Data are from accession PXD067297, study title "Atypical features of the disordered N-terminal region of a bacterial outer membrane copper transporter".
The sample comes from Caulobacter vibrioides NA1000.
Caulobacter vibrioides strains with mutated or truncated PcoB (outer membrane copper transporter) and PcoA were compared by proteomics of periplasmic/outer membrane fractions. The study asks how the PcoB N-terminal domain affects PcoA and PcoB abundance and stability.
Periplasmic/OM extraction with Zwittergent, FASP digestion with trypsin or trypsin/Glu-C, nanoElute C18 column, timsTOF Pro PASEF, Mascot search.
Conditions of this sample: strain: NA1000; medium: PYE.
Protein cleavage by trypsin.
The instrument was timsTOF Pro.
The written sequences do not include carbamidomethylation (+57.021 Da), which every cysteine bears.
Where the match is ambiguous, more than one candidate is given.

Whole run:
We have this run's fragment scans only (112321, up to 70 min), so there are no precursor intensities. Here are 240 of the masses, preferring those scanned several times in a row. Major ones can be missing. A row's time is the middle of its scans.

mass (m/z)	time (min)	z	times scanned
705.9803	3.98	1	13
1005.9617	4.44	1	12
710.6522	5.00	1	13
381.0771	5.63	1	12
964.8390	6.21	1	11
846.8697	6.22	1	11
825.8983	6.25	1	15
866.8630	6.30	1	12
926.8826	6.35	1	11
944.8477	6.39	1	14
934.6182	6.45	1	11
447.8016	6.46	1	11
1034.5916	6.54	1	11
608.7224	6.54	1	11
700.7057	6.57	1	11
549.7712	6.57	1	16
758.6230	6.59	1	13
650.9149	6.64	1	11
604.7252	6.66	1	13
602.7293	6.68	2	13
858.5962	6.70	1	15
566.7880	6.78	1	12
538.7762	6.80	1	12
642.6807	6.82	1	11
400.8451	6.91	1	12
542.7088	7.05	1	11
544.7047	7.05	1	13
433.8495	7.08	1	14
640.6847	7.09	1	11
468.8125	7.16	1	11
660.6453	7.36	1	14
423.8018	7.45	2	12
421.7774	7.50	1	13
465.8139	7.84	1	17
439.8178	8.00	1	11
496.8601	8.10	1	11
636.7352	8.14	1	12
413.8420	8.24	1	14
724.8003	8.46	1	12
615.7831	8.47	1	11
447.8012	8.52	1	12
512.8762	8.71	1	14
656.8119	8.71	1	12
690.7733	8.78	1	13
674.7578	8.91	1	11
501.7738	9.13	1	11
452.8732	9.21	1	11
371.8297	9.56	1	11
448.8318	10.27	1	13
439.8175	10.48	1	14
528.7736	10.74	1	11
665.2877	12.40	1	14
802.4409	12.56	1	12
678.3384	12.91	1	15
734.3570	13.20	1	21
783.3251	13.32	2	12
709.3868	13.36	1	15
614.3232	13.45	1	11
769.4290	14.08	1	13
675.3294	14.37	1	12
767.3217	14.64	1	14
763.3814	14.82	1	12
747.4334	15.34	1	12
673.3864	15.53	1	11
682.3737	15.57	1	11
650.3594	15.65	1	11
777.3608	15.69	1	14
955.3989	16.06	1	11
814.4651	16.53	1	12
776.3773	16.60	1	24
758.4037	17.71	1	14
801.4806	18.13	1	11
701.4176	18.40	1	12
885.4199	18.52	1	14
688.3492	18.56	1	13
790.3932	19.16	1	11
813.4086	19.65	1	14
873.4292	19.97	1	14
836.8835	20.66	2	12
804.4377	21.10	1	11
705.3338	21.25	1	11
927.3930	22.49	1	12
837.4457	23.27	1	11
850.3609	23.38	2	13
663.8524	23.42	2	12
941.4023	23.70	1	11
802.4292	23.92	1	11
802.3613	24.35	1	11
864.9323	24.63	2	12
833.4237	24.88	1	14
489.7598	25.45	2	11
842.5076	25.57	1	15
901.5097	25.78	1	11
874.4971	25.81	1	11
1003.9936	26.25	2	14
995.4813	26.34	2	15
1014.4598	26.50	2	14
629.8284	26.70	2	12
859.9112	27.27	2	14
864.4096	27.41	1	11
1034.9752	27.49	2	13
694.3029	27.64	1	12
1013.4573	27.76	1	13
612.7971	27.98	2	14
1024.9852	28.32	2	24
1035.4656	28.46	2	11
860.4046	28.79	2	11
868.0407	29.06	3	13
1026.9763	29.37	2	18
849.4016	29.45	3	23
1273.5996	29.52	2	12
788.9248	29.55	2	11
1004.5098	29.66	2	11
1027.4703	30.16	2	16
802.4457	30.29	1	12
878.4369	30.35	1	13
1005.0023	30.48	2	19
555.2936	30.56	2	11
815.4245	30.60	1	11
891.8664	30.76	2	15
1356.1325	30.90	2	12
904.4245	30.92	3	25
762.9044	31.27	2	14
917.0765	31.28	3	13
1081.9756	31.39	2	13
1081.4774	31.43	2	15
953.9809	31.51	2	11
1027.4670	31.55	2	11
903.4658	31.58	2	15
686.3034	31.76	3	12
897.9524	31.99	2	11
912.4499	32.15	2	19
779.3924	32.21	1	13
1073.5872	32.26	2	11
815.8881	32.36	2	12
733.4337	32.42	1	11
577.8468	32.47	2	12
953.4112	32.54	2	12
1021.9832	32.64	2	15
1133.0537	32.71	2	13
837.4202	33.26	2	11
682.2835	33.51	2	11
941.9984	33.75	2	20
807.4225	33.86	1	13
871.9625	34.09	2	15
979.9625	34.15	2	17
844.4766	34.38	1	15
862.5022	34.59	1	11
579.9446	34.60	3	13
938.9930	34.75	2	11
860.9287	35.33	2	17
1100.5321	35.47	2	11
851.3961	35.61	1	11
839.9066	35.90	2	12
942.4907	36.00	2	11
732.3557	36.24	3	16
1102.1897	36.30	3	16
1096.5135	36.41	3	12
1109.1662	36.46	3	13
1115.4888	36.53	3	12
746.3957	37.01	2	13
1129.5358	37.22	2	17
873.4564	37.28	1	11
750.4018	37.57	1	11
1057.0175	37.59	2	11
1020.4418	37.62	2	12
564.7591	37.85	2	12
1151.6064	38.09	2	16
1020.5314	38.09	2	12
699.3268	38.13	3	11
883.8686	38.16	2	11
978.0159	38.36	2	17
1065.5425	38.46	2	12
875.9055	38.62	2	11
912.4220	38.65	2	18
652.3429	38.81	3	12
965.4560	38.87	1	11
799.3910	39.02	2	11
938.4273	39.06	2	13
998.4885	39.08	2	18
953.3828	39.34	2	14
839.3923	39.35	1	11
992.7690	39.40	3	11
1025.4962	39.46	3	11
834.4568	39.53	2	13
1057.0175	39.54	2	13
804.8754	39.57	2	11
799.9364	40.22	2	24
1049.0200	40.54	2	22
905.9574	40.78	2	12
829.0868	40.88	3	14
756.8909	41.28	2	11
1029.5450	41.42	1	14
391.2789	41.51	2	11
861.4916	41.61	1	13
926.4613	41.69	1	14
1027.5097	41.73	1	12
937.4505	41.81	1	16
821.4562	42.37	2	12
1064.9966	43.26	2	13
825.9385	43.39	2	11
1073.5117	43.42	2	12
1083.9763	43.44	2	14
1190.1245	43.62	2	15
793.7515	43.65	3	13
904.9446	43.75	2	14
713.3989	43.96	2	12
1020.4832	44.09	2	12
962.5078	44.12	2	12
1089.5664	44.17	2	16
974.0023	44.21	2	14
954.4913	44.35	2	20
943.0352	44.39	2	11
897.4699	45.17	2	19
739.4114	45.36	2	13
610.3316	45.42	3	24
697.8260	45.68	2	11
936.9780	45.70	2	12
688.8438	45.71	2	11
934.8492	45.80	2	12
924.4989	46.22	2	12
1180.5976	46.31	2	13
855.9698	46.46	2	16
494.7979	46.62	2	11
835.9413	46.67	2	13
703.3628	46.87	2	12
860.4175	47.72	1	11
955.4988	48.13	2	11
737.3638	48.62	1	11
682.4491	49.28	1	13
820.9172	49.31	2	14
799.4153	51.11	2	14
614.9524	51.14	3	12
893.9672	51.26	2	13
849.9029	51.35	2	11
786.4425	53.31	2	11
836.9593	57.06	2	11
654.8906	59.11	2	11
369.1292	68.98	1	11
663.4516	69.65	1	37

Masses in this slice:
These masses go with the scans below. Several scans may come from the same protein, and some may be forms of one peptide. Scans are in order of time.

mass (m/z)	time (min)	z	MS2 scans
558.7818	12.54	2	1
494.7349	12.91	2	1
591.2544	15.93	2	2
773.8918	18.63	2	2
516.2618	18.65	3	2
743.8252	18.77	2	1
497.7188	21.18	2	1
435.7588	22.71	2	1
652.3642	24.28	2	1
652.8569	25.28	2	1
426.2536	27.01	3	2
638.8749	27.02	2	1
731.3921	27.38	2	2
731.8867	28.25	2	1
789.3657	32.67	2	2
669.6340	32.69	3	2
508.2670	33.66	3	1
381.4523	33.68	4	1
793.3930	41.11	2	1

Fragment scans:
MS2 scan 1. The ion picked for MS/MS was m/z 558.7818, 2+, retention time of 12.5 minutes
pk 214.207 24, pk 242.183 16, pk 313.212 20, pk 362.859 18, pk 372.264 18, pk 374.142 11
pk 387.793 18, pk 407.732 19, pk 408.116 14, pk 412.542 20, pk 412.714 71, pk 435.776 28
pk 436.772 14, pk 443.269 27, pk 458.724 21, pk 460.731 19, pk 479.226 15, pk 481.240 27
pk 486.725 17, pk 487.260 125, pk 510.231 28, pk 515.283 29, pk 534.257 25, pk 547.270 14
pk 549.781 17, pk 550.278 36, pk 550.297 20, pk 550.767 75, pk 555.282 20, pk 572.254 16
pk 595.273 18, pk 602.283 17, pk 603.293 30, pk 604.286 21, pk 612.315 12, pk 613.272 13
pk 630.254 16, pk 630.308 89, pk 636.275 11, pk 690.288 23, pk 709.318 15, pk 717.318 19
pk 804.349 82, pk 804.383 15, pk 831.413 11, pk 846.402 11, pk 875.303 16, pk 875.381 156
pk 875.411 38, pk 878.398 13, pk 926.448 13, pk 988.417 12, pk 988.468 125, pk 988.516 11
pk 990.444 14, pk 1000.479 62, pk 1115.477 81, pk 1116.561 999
Identified fragments: 487.260 y4 | 602.283 y5 +D | 717.318 y6 +D | 804.349 y7 +S | 875.381 y8 +A | 988.468 y9 +L | 242.183 b2 +KL | 515.283 b5 +ASD | 630.308 b6 +D | 613.272 b6-NH3 | 549.781 parent-H2O(2+) | 550.278 parent-NH3(2+) | 1116.561 parent
Rank 1: KLASDDPSQR (prob. 99%)
Source protein: Multidrug resistance efflux pump (CCNA_02174, A0A0H3CA08)

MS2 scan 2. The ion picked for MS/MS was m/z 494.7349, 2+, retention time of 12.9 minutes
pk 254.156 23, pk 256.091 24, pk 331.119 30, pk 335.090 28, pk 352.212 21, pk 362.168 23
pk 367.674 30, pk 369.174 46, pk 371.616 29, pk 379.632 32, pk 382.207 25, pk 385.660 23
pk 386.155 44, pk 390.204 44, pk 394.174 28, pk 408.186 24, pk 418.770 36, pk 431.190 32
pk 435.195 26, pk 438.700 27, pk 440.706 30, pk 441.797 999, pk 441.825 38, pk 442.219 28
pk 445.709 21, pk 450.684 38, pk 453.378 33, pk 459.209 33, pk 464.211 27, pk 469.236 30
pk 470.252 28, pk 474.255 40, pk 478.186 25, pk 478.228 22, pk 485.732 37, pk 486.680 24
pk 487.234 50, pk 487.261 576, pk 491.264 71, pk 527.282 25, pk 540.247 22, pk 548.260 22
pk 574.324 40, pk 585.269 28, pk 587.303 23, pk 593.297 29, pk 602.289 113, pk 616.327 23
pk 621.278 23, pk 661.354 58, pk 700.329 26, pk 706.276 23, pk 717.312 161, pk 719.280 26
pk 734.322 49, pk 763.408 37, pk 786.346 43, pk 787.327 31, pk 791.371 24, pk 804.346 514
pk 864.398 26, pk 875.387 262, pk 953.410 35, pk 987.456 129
Against scan 1, the neutral mass is about 128.09 Da lighter. Shared peaks include scan 1's y4, y5, y6, y7 and y8.
Identified fragments: 390.204 y3 +SQR | 487.261 y4 +P | 602.289 y5 +D | 717.312 y6 +D | 804.346 y7 +S | 875.387 y8 +A | 585.269 y5-NH3 | 786.346 y7-H2O | 787.327 y7-NH3 | 369.174 b4-H2O | 485.732 parent-H2O(2+)
Rank 1: LASDDPSQR (prob. 99%)
Source protein: Multidrug resistance efflux pump (CCNA_02174, A0A0H3CA08)

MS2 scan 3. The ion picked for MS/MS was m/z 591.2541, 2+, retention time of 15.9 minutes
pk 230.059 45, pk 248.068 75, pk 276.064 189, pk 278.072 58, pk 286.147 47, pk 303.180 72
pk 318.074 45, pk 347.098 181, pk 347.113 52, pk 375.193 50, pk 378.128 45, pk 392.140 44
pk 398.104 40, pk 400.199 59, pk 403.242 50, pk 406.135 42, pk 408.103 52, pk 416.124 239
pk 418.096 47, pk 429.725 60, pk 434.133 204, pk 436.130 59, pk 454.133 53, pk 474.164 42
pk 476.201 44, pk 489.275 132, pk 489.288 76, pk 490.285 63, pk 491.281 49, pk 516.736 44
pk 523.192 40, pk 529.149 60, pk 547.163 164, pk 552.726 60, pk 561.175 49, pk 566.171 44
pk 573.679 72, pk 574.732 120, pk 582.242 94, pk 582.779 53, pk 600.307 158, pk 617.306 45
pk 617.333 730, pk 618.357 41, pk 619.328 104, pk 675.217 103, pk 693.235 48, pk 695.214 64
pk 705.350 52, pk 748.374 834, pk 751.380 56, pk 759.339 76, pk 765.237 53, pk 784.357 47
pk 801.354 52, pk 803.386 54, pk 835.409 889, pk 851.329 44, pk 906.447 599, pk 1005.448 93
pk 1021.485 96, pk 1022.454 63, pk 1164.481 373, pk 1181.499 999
Identified fragments: 303.180 y2 +QR | 489.275 y4 +SV | 617.333 y5 +Q | 748.374 y6 +M | 835.409 y7 +S | 906.447 y8 +A | 1021.485 y9 +D | 276.064 b2 +CD | 347.098 b3 +A | 434.133 b4 +S | 693.235 b6 +MQ | 286.147 y2-NH3 | 600.307 y5-NH3 | 416.124 b4-H2O | 547.163 b5-H2O | 675.217 b6-H2O | 248.068 a2 | 582.242 parent-H2O(2+) | 1181.499 parent
Rank 1: CDASMQSVQR (prob. 99%)
Source protein: Zn finger TFIIB-family transcription factor (CCNA_02595, A0A0H3CCI4)

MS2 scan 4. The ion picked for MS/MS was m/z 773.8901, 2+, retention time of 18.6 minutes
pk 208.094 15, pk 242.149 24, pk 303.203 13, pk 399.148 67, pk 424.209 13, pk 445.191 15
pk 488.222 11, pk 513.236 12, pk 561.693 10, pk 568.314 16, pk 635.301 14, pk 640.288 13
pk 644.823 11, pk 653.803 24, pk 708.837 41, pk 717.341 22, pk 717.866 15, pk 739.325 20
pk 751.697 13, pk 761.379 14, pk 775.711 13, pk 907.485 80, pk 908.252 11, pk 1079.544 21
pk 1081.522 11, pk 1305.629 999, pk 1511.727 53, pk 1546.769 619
Identified fragments: 303.203 y3 +VGK | 907.485 y8 | 1079.544 y10 +GD | 1305.629 y12 +PE | 717.341 y13(2+) +Q | 242.149 b2 +IQ | 640.288 b6 | 1081.522 b10 | 708.837 y13-NH3(2+) | 1546.769 parent | 399.148 int. PEGD
Rank 1: IQPEGDPDKTYVGK (prob. 80%)
Source protein: Multidrug resistance efflux pump (CCNA_02174, A0A0H3CA08), if the peptide is right

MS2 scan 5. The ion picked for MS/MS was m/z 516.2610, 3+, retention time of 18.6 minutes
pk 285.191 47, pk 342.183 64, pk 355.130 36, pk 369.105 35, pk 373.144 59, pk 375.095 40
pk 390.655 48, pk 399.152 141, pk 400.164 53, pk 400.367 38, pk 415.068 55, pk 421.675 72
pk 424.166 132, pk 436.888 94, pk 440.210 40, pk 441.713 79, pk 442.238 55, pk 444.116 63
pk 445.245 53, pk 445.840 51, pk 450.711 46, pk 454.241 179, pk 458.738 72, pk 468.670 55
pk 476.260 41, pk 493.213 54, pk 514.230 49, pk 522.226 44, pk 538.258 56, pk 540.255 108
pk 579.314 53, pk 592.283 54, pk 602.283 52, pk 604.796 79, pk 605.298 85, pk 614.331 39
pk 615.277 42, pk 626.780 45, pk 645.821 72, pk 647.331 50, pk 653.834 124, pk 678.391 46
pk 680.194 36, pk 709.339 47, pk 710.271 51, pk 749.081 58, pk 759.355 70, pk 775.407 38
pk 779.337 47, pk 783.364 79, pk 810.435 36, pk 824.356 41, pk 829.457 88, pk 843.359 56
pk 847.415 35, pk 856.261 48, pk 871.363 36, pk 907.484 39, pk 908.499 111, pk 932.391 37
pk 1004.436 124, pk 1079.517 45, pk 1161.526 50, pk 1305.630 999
Identified fragments: 810.435 y7 | 907.484 y8 +P | 454.241 y8(2+) | 1079.517 y10 +GD | 604.796 y11(2+) +E | 1305.630 y12 +P | 285.191 y3-H2O | 678.391 y6-NH3 | 445.245 y8-H2O(2+) | 399.152 int. PEGD | 605.298 y11(2+) isotope
Rank 1: IQPEGDPDKTYVGK (prob. 45%)
Source protein: Multidrug resistance efflux pump (CCNA_02174, A0A0H3CA08), if the peptide is right

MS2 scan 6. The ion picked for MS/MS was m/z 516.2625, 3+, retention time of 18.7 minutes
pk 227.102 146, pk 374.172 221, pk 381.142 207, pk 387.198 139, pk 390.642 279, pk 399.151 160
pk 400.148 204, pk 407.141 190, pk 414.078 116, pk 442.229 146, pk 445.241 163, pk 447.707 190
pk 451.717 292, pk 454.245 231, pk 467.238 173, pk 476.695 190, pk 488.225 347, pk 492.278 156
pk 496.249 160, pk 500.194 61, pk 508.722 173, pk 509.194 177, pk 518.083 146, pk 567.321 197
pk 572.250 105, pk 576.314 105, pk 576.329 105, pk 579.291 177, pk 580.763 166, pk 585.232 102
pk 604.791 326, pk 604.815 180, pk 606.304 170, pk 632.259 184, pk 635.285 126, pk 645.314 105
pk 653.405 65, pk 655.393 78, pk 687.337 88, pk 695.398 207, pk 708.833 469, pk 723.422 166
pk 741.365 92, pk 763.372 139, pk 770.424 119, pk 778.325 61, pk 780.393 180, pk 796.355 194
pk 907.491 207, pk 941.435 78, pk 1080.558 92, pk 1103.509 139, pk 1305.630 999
Identified fragments: 567.321 y5 | 695.398 y6 +K | 907.491 y8 +PD | 454.245 y8(2+) | 604.791 y11(2+) +EGD | 1305.630 y12 +P | 445.241 y8-H2O(2+) | 708.833 y13-NH3(2+) | 399.151 int. PEGD | 442.229 int. PDKT | 492.278 int. KTYV
Rank 1: IQPEGDPDKTYVGK (prob. 70%)
Source protein: Multidrug resistance efflux pump (CCNA_02174, A0A0H3CA08), if the peptide is right

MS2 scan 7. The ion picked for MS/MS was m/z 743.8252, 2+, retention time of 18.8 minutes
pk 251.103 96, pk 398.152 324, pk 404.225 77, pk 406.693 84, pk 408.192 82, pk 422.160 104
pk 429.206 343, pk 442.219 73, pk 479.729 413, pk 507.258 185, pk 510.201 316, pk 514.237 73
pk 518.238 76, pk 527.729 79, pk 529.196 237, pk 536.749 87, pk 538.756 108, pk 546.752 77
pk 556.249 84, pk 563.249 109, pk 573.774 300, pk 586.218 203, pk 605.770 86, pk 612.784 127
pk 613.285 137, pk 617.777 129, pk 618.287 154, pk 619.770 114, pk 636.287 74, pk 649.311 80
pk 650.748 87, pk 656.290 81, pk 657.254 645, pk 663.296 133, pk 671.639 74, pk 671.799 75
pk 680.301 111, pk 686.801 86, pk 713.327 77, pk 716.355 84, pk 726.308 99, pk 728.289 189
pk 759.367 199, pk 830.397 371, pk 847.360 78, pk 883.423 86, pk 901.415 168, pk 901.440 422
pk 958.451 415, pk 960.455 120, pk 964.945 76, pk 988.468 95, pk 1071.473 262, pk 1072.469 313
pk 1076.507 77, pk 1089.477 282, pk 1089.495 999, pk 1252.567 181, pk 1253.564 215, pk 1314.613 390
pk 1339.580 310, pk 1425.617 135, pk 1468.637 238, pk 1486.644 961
Identified fragments: 398.152 y3 +YSE | 529.196 y4 +M | 586.218 y5 +G | 657.254 y6 +A | 728.289 y7 +A | 686.801 y13(2+) | 429.206 b4 | 759.367 b7 +QTT | 830.397 b8 +A | 901.440 b9 +A | 958.451 b10 +G | 479.729 b10(2+) | 1089.495 b11 +M | 1252.567 b12 +Y | 1339.580 b13 +S | 406.693 b8-H2O(2+) | 883.423 b9-H2O | 442.219 b9-H2O(2+) | 1071.473 b11-H2O | 1072.469 b11-NH3 | 536.749 b11-NH3(2+) | 617.777 b12-H2O(2+) | 1486.644 parent | 251.103 int. YS | 1253.564 b12 isotope
Rank 1: NKGEQTTAAGMYSE (prob. 99%)
Source protein: Bifunctional protein FolD (folD, B8H4A3)

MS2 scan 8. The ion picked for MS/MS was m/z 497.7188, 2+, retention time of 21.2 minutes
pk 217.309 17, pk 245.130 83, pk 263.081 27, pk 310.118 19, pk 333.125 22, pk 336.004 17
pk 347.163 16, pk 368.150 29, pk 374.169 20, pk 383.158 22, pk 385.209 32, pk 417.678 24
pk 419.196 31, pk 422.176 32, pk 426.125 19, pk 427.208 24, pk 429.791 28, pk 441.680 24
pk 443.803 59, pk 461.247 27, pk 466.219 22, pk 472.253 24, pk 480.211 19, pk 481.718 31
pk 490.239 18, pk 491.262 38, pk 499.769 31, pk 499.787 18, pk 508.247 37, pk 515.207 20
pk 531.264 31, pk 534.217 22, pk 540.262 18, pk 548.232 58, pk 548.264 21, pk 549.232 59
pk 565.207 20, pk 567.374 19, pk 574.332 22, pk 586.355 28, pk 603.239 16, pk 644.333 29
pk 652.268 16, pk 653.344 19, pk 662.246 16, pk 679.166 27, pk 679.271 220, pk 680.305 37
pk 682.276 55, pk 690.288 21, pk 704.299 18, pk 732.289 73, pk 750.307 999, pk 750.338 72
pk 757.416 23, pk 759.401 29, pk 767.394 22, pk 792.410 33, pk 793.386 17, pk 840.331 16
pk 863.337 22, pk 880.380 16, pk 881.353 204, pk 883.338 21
Identified fragments: 419.196 y3 +RDE | 548.232 y4 +E | 679.271 y5 +M | 750.307 y6 +A | 881.353 y7 +M | 245.130 b2 +LM | 662.246 y5-NH3 | 732.289 y6-H2O | 863.337 y7-H2O
Rank 1: LMAMERDE (prob. 99%)
Source protein: Zn finger TFIIB-family transcription factor (CCNA_02595, A0A0H3CCI4)

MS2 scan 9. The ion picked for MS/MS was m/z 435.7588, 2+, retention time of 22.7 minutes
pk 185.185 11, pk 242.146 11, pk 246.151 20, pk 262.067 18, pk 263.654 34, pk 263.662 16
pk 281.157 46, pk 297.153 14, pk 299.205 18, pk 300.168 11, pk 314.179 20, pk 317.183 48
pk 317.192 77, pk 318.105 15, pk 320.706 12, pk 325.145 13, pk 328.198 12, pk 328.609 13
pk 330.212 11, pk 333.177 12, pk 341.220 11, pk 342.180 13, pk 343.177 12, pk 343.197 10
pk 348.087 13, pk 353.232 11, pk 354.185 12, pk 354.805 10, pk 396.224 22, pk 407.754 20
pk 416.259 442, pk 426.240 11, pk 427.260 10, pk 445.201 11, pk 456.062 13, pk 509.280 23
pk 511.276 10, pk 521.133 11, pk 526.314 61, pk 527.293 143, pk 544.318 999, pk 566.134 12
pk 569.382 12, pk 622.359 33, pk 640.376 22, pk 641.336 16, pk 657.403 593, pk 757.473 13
Identified fragments: 317.192 y3 +AAR | 416.259 y4 +V | 544.318 y5 +Q | 657.403 y6 +I | 300.168 y3-NH3 | 527.293 y5-NH3 | 640.376 y6-NH3 | 341.220 int. VIQ
Rank 1: GGVIQVAAR (prob. 99%)
Source protein: Multidrug resistance efflux pump (CCNA_02174, A0A0H3CA08)

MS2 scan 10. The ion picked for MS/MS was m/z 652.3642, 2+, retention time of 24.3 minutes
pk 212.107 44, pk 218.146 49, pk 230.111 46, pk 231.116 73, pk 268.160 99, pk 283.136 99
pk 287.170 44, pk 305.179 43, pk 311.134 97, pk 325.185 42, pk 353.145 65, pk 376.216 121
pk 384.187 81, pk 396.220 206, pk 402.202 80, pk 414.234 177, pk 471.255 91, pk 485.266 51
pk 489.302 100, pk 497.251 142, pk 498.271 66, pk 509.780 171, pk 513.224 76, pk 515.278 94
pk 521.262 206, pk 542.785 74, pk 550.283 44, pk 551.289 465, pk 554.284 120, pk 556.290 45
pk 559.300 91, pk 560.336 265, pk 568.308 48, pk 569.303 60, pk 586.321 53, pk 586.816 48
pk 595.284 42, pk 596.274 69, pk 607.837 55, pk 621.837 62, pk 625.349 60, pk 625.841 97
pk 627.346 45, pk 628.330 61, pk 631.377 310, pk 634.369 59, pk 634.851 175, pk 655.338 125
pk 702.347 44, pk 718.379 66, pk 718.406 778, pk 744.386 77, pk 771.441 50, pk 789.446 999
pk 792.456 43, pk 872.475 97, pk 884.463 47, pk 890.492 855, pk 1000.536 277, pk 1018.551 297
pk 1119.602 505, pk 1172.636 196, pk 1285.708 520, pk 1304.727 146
Identified fragments: 218.146 y2 +AK | 305.179 y3 +S | 376.216 y4 +A | 489.302 y5 +L | 560.336 y6 +A | 631.377 y7 +A | 718.406 y8 +S | 789.446 y9 +A | 890.492 y10 +T | 1018.551 y11 +Q | 509.780 y11(2+) | 1119.602 y12 +T | 414.234 b4 | 515.278 b5 +T | 586.321 b6 +A | 744.386 b8 +SA | 287.170 y3-H2O | 771.441 y9-H2O | 872.475 y10-H2O | 1000.536 y11-H2O | 551.289 y12-H2O(2+) | 1172.636 y13-H2O | 586.816 y13-H2O(2+) | 268.160 b3-H2O | 396.220 b4-H2O | 568.308 b6-H2O | 655.338 b7-H2O | 230.111 int. TQ
Rank 1: LATQTASAALASAK (prob. 99%)
Source protein: Multidrug resistance efflux pump (CCNA_02174, A0A0H3CA08)

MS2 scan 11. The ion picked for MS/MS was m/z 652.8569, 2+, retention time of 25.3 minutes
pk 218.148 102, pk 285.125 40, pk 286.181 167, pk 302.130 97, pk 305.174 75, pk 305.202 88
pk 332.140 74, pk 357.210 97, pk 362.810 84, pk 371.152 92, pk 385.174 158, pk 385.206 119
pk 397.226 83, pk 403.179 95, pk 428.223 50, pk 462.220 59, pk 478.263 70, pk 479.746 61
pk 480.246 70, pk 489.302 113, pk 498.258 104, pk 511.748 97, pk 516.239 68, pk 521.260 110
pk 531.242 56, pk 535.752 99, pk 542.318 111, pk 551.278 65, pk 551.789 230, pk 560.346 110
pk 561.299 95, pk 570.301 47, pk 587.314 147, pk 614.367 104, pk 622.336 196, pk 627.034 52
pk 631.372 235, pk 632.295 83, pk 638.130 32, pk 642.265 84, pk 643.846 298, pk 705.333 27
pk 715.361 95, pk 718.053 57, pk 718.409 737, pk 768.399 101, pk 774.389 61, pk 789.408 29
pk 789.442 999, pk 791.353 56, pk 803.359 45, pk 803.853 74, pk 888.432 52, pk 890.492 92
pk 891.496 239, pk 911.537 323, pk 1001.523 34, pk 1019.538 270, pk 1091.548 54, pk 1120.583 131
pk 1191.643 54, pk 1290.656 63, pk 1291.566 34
Against scan 10, the neutral mass is about 0.99 Da heavier. The peaks in common include that scan's y2, y5, y6, y7, y8, y9 and y10. Shifted by that mass: that scan's b6 to 587.314, y11 to 1019.538, y12 to 1120.583.
Identified fragments: 218.148 y2 +AK | 489.302 y5 +LAS | 560.346 y6 +A | 631.372 y7 +A | 718.409 y8 +S | 789.442 y9 +A | 890.492 y10 +T | 1019.538 y11 +Q(+0.98) | 1120.583 y12 +T | 1191.643 y13 +A | 286.181 b3 +LAT | 587.314 b6 +Q(+0.98)TA | 1001.523 y11-H2O | 551.789 y12-H2O(2+) | 498.258 b5-H2O | 643.846 parent-H2O(2+)
Rank 1: LATQ(+0.98)TASAALASAK (prob. 99%)
Source protein: Multidrug resistance efflux pump (CCNA_02174, A0A0H3CA08)

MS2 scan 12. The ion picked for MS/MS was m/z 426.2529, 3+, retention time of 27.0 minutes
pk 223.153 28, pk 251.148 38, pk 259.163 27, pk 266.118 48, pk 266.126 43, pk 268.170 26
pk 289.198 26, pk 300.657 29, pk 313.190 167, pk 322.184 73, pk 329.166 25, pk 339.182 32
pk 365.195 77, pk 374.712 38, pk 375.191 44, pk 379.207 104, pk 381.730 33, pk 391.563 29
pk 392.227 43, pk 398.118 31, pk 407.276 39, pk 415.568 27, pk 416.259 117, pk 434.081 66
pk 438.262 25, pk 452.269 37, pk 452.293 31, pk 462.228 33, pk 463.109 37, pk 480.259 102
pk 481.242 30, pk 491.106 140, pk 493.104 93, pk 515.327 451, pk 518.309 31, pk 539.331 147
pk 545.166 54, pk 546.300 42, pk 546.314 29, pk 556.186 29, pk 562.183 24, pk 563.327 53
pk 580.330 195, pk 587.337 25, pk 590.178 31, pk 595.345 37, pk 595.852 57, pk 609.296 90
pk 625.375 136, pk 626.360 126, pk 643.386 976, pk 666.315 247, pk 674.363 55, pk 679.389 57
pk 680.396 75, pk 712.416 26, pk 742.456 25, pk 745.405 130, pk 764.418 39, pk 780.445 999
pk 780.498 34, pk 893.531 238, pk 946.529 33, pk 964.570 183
Identified fragments: 416.259 y3 +QLR | 515.327 y4 +V | 643.386 y5 +Q | 780.445 y6 +H | 893.531 y7 +L | 964.570 y8 +A | 539.331 y9(2+) +L | 313.190 b3 +AQL | 626.360 y5-NH3 | 745.405 b7-NH3 | 223.153 int. LH-CO | 251.148 int. LH | 266.126 int. HQ | 365.195 int. HQV | 379.207 int. LHQ
Rank 1: AQLALHQVQLR (prob. 99%)
Source protein: Multidrug resistance efflux pump (CCNA_02174, A0A0H3CA08)

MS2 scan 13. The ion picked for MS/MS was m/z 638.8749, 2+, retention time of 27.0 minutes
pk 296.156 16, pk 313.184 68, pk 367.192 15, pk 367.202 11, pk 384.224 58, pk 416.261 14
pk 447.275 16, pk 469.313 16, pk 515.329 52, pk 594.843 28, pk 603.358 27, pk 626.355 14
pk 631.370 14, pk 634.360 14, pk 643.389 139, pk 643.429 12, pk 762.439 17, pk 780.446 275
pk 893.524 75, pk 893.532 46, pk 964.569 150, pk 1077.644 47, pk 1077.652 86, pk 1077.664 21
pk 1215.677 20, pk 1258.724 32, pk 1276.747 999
The same neutral mass as scan 12, at another charge and at about the same time. The peaks in common include scan 12's b3, y3, y4, y5, y6, y7 and y8.
Identified fragments: 416.261 y3 +QLR | 515.329 y4 +V | 643.389 y5 +Q | 780.446 y6 +H | 893.532 y7 +L | 447.275 y7(2+) | 964.569 y8 +A | 1077.652 y9 +L | 603.358 y10(2+) +Q | 313.184 b3 +AQL | 384.224 b4 +A | 634.360 b6 +LH | 626.355 y5-NH3 | 594.843 y10-NH3(2+) | 296.156 b3-NH3 | 367.202 b4-NH3 | 1276.747 parent
Rank 1: AQLALHQVQLR (prob. 99%)
Source protein: Multidrug resistance efflux pump (CCNA_02174, A0A0H3CA08)

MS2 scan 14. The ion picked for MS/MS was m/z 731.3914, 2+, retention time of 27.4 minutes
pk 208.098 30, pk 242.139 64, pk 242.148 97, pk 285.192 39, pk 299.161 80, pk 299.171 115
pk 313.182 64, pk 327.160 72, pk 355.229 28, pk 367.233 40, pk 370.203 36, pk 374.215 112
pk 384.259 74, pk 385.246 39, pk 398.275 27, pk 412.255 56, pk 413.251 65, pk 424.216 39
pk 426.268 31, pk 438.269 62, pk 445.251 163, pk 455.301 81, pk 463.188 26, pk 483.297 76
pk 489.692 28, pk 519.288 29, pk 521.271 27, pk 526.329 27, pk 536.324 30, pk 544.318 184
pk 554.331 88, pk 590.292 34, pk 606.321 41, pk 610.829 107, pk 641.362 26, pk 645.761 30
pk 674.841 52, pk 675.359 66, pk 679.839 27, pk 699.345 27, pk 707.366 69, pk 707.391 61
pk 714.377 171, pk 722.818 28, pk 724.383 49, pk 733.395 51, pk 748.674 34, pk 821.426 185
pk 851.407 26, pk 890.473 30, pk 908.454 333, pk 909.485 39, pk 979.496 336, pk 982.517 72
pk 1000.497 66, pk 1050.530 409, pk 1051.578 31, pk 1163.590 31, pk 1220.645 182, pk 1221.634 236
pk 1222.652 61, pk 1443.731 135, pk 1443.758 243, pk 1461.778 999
Identified fragments: 374.215 y3 +AQR | 445.251 y4 +A | 544.318 y5 +V | 707.391 y6 +Y | 821.426 y7 +N | 908.454 y8 +S | 979.496 y9 +A | 1050.530 y10 +A | 1220.645 y12 +GL | 610.829 y12(2+) | 674.841 y13(2+) +Q | 242.148 b2 +LQ | 299.171 b3 +G | 412.255 b4 +L | 483.297 b5 +A | 554.331 b6 +A | 641.362 b7 +S | 536.324 b6-H2O | 1000.497 b10-NH3 | 384.259 a4 | 1461.778 parent
Rank 1: LQGLAASNYVAAQR (prob. 99%)
Source protein: Multidrug resistance efflux pump (CCNA_02174, A0A0H3CA08)

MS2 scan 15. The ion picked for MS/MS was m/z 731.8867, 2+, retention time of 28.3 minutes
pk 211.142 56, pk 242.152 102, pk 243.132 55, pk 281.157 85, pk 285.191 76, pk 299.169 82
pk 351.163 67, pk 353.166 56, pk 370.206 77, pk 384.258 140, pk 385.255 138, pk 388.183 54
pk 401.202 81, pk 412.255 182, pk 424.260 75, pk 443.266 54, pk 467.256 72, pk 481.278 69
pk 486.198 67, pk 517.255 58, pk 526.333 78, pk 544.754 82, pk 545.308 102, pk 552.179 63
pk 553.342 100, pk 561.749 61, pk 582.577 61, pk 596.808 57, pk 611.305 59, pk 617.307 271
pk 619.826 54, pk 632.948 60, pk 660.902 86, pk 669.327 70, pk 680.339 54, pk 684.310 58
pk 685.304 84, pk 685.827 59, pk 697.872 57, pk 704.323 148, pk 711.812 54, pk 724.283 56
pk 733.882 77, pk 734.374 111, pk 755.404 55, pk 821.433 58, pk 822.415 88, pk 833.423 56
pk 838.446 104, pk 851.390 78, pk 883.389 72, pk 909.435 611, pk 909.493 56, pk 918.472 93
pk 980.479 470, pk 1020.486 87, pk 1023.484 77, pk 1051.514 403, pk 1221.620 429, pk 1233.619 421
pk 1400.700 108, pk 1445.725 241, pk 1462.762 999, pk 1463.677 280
Compared with scan 14, the neutral mass is about 0.99 Da heavier. Recurring here: scan 14's b2, b3 and b4. Shifted by that mass: scan 14's y5 to 545.308, y7 to 822.415, y8 to 909.435, y9 to 980.479, y10 to 1051.514.
Identified fragments: 545.308 y5 | 822.415 y7 +NY | 909.435 y8 +S | 980.479 y9 +A | 1051.514 y10 +A | 1221.620 y12 +GL | 611.305 y12(2+) | 242.152 b2 +LQ | 299.169 b3 +G | 412.255 b4 +L | 755.404 b8 | 918.472 b9 +Y | 517.255 y10-H2O(2+) | 281.157 b3-H2O | 384.258 a4 | 1462.762 parent | 370.206 int. QGLA
Rank 1: LQGLAASNYVAAQ(+0.98)R (prob. 95%)
Source protein: Multidrug resistance efflux pump (CCNA_02174, A0A0H3CA08)

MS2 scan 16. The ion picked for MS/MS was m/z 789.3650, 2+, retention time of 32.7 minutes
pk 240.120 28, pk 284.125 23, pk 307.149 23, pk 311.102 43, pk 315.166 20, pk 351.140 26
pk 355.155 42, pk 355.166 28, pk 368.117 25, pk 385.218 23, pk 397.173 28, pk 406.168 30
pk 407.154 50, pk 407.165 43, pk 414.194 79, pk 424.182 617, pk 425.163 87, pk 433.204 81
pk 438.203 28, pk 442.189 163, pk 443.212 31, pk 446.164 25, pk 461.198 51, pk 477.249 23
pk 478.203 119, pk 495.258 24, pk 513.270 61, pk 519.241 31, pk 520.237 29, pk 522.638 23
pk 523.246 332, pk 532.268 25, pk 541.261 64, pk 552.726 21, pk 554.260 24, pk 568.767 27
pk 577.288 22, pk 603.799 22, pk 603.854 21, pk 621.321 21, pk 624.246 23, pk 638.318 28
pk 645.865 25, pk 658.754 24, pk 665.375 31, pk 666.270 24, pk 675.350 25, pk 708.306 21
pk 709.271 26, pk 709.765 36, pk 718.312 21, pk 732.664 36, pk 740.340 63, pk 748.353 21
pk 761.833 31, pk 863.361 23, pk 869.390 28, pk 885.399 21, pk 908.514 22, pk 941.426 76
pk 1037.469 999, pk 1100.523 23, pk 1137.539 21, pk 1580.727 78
Identified fragments: nothing assigned
Rank 1: none found

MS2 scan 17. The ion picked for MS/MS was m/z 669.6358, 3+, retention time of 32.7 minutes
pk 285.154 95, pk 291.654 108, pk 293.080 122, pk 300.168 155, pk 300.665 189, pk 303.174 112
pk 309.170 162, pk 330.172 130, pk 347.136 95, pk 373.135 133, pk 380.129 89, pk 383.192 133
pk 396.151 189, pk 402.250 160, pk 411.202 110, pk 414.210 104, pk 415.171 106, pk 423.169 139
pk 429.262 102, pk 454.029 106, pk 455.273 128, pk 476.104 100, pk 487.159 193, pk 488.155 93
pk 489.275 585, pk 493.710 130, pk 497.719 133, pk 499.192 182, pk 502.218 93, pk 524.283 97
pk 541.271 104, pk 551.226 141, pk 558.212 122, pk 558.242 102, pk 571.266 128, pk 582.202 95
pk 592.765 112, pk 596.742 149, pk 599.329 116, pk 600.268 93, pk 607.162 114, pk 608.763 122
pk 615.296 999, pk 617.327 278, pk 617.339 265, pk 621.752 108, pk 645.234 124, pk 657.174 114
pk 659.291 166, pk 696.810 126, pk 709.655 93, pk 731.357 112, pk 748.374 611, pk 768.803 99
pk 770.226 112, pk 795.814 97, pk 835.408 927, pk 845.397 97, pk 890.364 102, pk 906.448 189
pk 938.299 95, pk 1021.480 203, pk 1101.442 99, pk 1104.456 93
Compared with scan 3, the neutral mass is about 825.39 Da heavier. Recurring here: scan 3's y2, y4, y5, y6, y7, y8 and y9. Moved by the same mass: that scan's b2 to 1101.442 (b9 here).
Identified fragments: 303.174 y2 +QR | 402.250 y3 +V | 489.275 y4 +S | 617.339 y5 +Q | 309.170 y5(2+) | 748.374 y6 +M | 835.408 y7 +S | 906.448 y8 +A | 1021.480 y9 +D | 696.810 y12(2+) +PNC | 455.273 b4 | 615.296 b5 +C | 1101.442 b9 | 599.329 y5-H2O | 300.168 y5-H2O(2+) | 731.357 y6-NH3 | 890.364 y15-NH3(2+) | 347.136 int. SMQ | 487.159 int. PNCD | 502.218 int. LMCP
Rank 1: PLLMCPNCDASMQSVQR (prob. 99%)
Source protein: Zn finger TFIIB-family transcription factor (CCNA_02595, A0A0H3CCI4)

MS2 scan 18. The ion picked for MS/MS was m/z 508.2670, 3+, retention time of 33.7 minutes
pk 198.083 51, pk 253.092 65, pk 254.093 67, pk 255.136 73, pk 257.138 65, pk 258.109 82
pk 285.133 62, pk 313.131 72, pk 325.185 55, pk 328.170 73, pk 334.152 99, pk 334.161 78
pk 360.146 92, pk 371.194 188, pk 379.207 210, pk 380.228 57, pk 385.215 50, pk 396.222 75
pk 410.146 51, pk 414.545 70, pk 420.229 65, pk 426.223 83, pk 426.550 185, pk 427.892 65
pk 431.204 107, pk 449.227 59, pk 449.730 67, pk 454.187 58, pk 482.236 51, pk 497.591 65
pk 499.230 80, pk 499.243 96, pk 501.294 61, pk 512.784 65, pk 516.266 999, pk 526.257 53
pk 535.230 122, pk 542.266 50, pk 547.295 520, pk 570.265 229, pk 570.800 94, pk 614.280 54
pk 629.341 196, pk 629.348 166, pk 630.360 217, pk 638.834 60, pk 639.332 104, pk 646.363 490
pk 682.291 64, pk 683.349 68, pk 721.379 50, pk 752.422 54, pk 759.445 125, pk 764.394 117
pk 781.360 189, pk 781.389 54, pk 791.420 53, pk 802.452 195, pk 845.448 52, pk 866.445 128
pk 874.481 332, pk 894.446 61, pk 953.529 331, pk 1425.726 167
Identified fragments: 379.207 y3 +FGR | 516.266 y4 +H | 629.348 y5 +L | 953.529 y8 +PNI | 512.784 y9(2+) +A | 638.834 y11(2+) +HD | 426.223 y11(3+) | 499.230 b4 | 570.265 b5 +A | 334.161 b6(2+) +P | 781.360 b7 +N | 894.446 b8 +I | 499.243 y4-NH3 | 420.229 y7-NH3(2+) | 542.266 a5 | 866.445 a8 | 325.185 int. PNI | 396.222 int. APNI
Rank 1: VFHDAPNILHFGR (prob. 99%)
Source protein: Methionine aminopeptidase (map, A0A0H3C9X3)

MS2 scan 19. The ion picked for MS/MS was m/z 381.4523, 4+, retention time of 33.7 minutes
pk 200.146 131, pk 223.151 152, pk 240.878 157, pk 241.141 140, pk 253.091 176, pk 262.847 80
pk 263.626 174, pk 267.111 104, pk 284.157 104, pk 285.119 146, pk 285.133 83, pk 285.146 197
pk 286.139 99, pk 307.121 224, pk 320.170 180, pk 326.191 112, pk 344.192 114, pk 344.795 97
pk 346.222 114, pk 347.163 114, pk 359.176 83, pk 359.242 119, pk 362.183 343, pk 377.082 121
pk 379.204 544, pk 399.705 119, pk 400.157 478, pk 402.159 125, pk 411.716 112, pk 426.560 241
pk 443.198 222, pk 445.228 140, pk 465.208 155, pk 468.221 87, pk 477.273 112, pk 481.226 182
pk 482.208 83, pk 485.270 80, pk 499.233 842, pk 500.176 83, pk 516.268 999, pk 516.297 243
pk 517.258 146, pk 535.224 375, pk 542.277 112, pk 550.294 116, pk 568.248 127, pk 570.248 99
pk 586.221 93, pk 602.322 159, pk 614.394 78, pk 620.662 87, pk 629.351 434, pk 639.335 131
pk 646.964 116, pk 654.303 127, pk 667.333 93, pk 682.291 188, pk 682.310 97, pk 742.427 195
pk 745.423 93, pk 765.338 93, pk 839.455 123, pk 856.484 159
The same neutral mass as scan 18, in a different charge state and at about the same time. Recurring here: that scan's b4, y3, y4 and y5.
Identified fragments: 379.204 y3 +FGR | 516.268 y4 +H | 629.351 y5 +L | 742.427 y6 +I | 856.484 y7 +N | 477.273 y8(2+) +P | 499.233 b4 | 362.183 y3-NH3 | 839.455 y7-NH3 | 481.226 b4-H2O
Rank 1: VFHDAPNILHFGR (prob. 99%)
Source protein: Methionine aminopeptidase (map, A0A0H3C9X3)

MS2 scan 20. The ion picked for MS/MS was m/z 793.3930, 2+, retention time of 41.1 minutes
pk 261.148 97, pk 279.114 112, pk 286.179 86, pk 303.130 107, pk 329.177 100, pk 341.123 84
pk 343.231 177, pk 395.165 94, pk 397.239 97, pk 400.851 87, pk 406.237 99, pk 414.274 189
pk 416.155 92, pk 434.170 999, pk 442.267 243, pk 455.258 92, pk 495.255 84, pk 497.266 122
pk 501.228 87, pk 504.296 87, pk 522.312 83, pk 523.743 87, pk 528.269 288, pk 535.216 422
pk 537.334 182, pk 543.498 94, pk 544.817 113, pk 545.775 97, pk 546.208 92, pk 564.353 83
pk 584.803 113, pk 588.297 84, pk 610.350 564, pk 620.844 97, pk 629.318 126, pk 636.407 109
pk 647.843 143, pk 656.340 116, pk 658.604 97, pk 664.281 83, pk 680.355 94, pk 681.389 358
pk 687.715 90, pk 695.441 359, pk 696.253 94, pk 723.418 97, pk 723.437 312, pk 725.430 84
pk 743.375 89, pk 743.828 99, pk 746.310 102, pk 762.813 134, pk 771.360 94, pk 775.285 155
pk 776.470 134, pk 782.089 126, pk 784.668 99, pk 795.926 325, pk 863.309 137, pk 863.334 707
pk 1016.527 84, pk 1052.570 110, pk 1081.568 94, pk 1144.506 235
Identified fragments: 434.170 y4 | 535.216 y5 +T | 863.334 y8 +APC | 1144.506 y11 +PAL | 329.177 b4 | 442.267 b5 +L | 610.350 b7 +PA | 723.437 b8 +L | 416.155 y4-H2O | 776.470 b9-H2O | 695.441 a8
Rank 1: LASGLPALAPCTPTGC (prob. 80%)
Source protein: Bifunctional protein FolD (folD, B8H4A3), if the peptide is right

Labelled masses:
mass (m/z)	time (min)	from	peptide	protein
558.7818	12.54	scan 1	KLASDDPSQR	Multidrug resistance efflux pump (A0A0H3CA08)
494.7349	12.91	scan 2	LASDDPSQR	Multidrug resistance efflux pump (A0A0H3CA08)
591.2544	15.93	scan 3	CDASMQSVQR	Zn finger TFIIB-family transcription factor (A0A0H3CCI4)
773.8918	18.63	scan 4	IQPEGDPDKTYVGK (uncertain)	Multidrug resistance efflux pump (A0A0H3CA08), if the peptide is right
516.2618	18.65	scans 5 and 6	IQPEGDPDKTYVGK (uncertain)	Multidrug resistance efflux pump (A0A0H3CA08), if the peptide is right
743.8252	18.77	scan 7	NKGEQTTAAGMYSE	folD
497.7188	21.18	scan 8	LMAMERDE	Zn finger TFIIB-family transcription factor (A0A0H3CCI4)
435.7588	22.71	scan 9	GGVIQVAAR	Multidrug resistance efflux pump (A0A0H3CA08)
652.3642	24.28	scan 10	LATQTASAALASAK	Multidrug resistance efflux pump (A0A0H3CA08)
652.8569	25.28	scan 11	LATQ(+0.98)TASAALASAK	Multidrug resistance efflux pump (A0A0H3CA08)
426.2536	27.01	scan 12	AQLALHQVQLR	Multidrug resistance efflux pump (A0A0H3CA08)
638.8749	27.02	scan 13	AQLALHQVQLR	Multidrug resistance efflux pump (A0A0H3CA08)
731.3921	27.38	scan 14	LQGLAASNYVAAQR	Multidrug resistance efflux pump (A0A0H3CA08)
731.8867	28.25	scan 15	LQGLAASNYVAAQ(+0.98)R	Multidrug resistance efflux pump (A0A0H3CA08)
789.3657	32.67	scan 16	unassigned	-
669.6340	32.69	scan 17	PLLMCPNCDASMQSVQR	Zn finger TFIIB-family transcription factor (A0A0H3CCI4)
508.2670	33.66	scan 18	VFHDAPNILHFGR	map
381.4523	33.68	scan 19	VFHDAPNILHFGR	map
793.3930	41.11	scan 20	LASGLPALAPCTPTGC (uncertain)	folD, if the peptide is right

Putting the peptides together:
- Scans 1, 2, 9, 10, 11, 12, 13, 14 and 15: 6 peptides of Multidrug resistance efflux pump (CCNA_02174, A0A0H3CA08). These scans cover residues 62-70, 102-126, 135-148 and 272-281 of its 334 residues. Scans 4, 5 and 6 may belong here too.
- Scans 3, 8 and 17: 3 peptides of Zn finger TFIIB-family transcription factor (CCNA_02595, A0A0H3CCI4). These scans cover residues 2-18 and 42-49 of its 106 residues.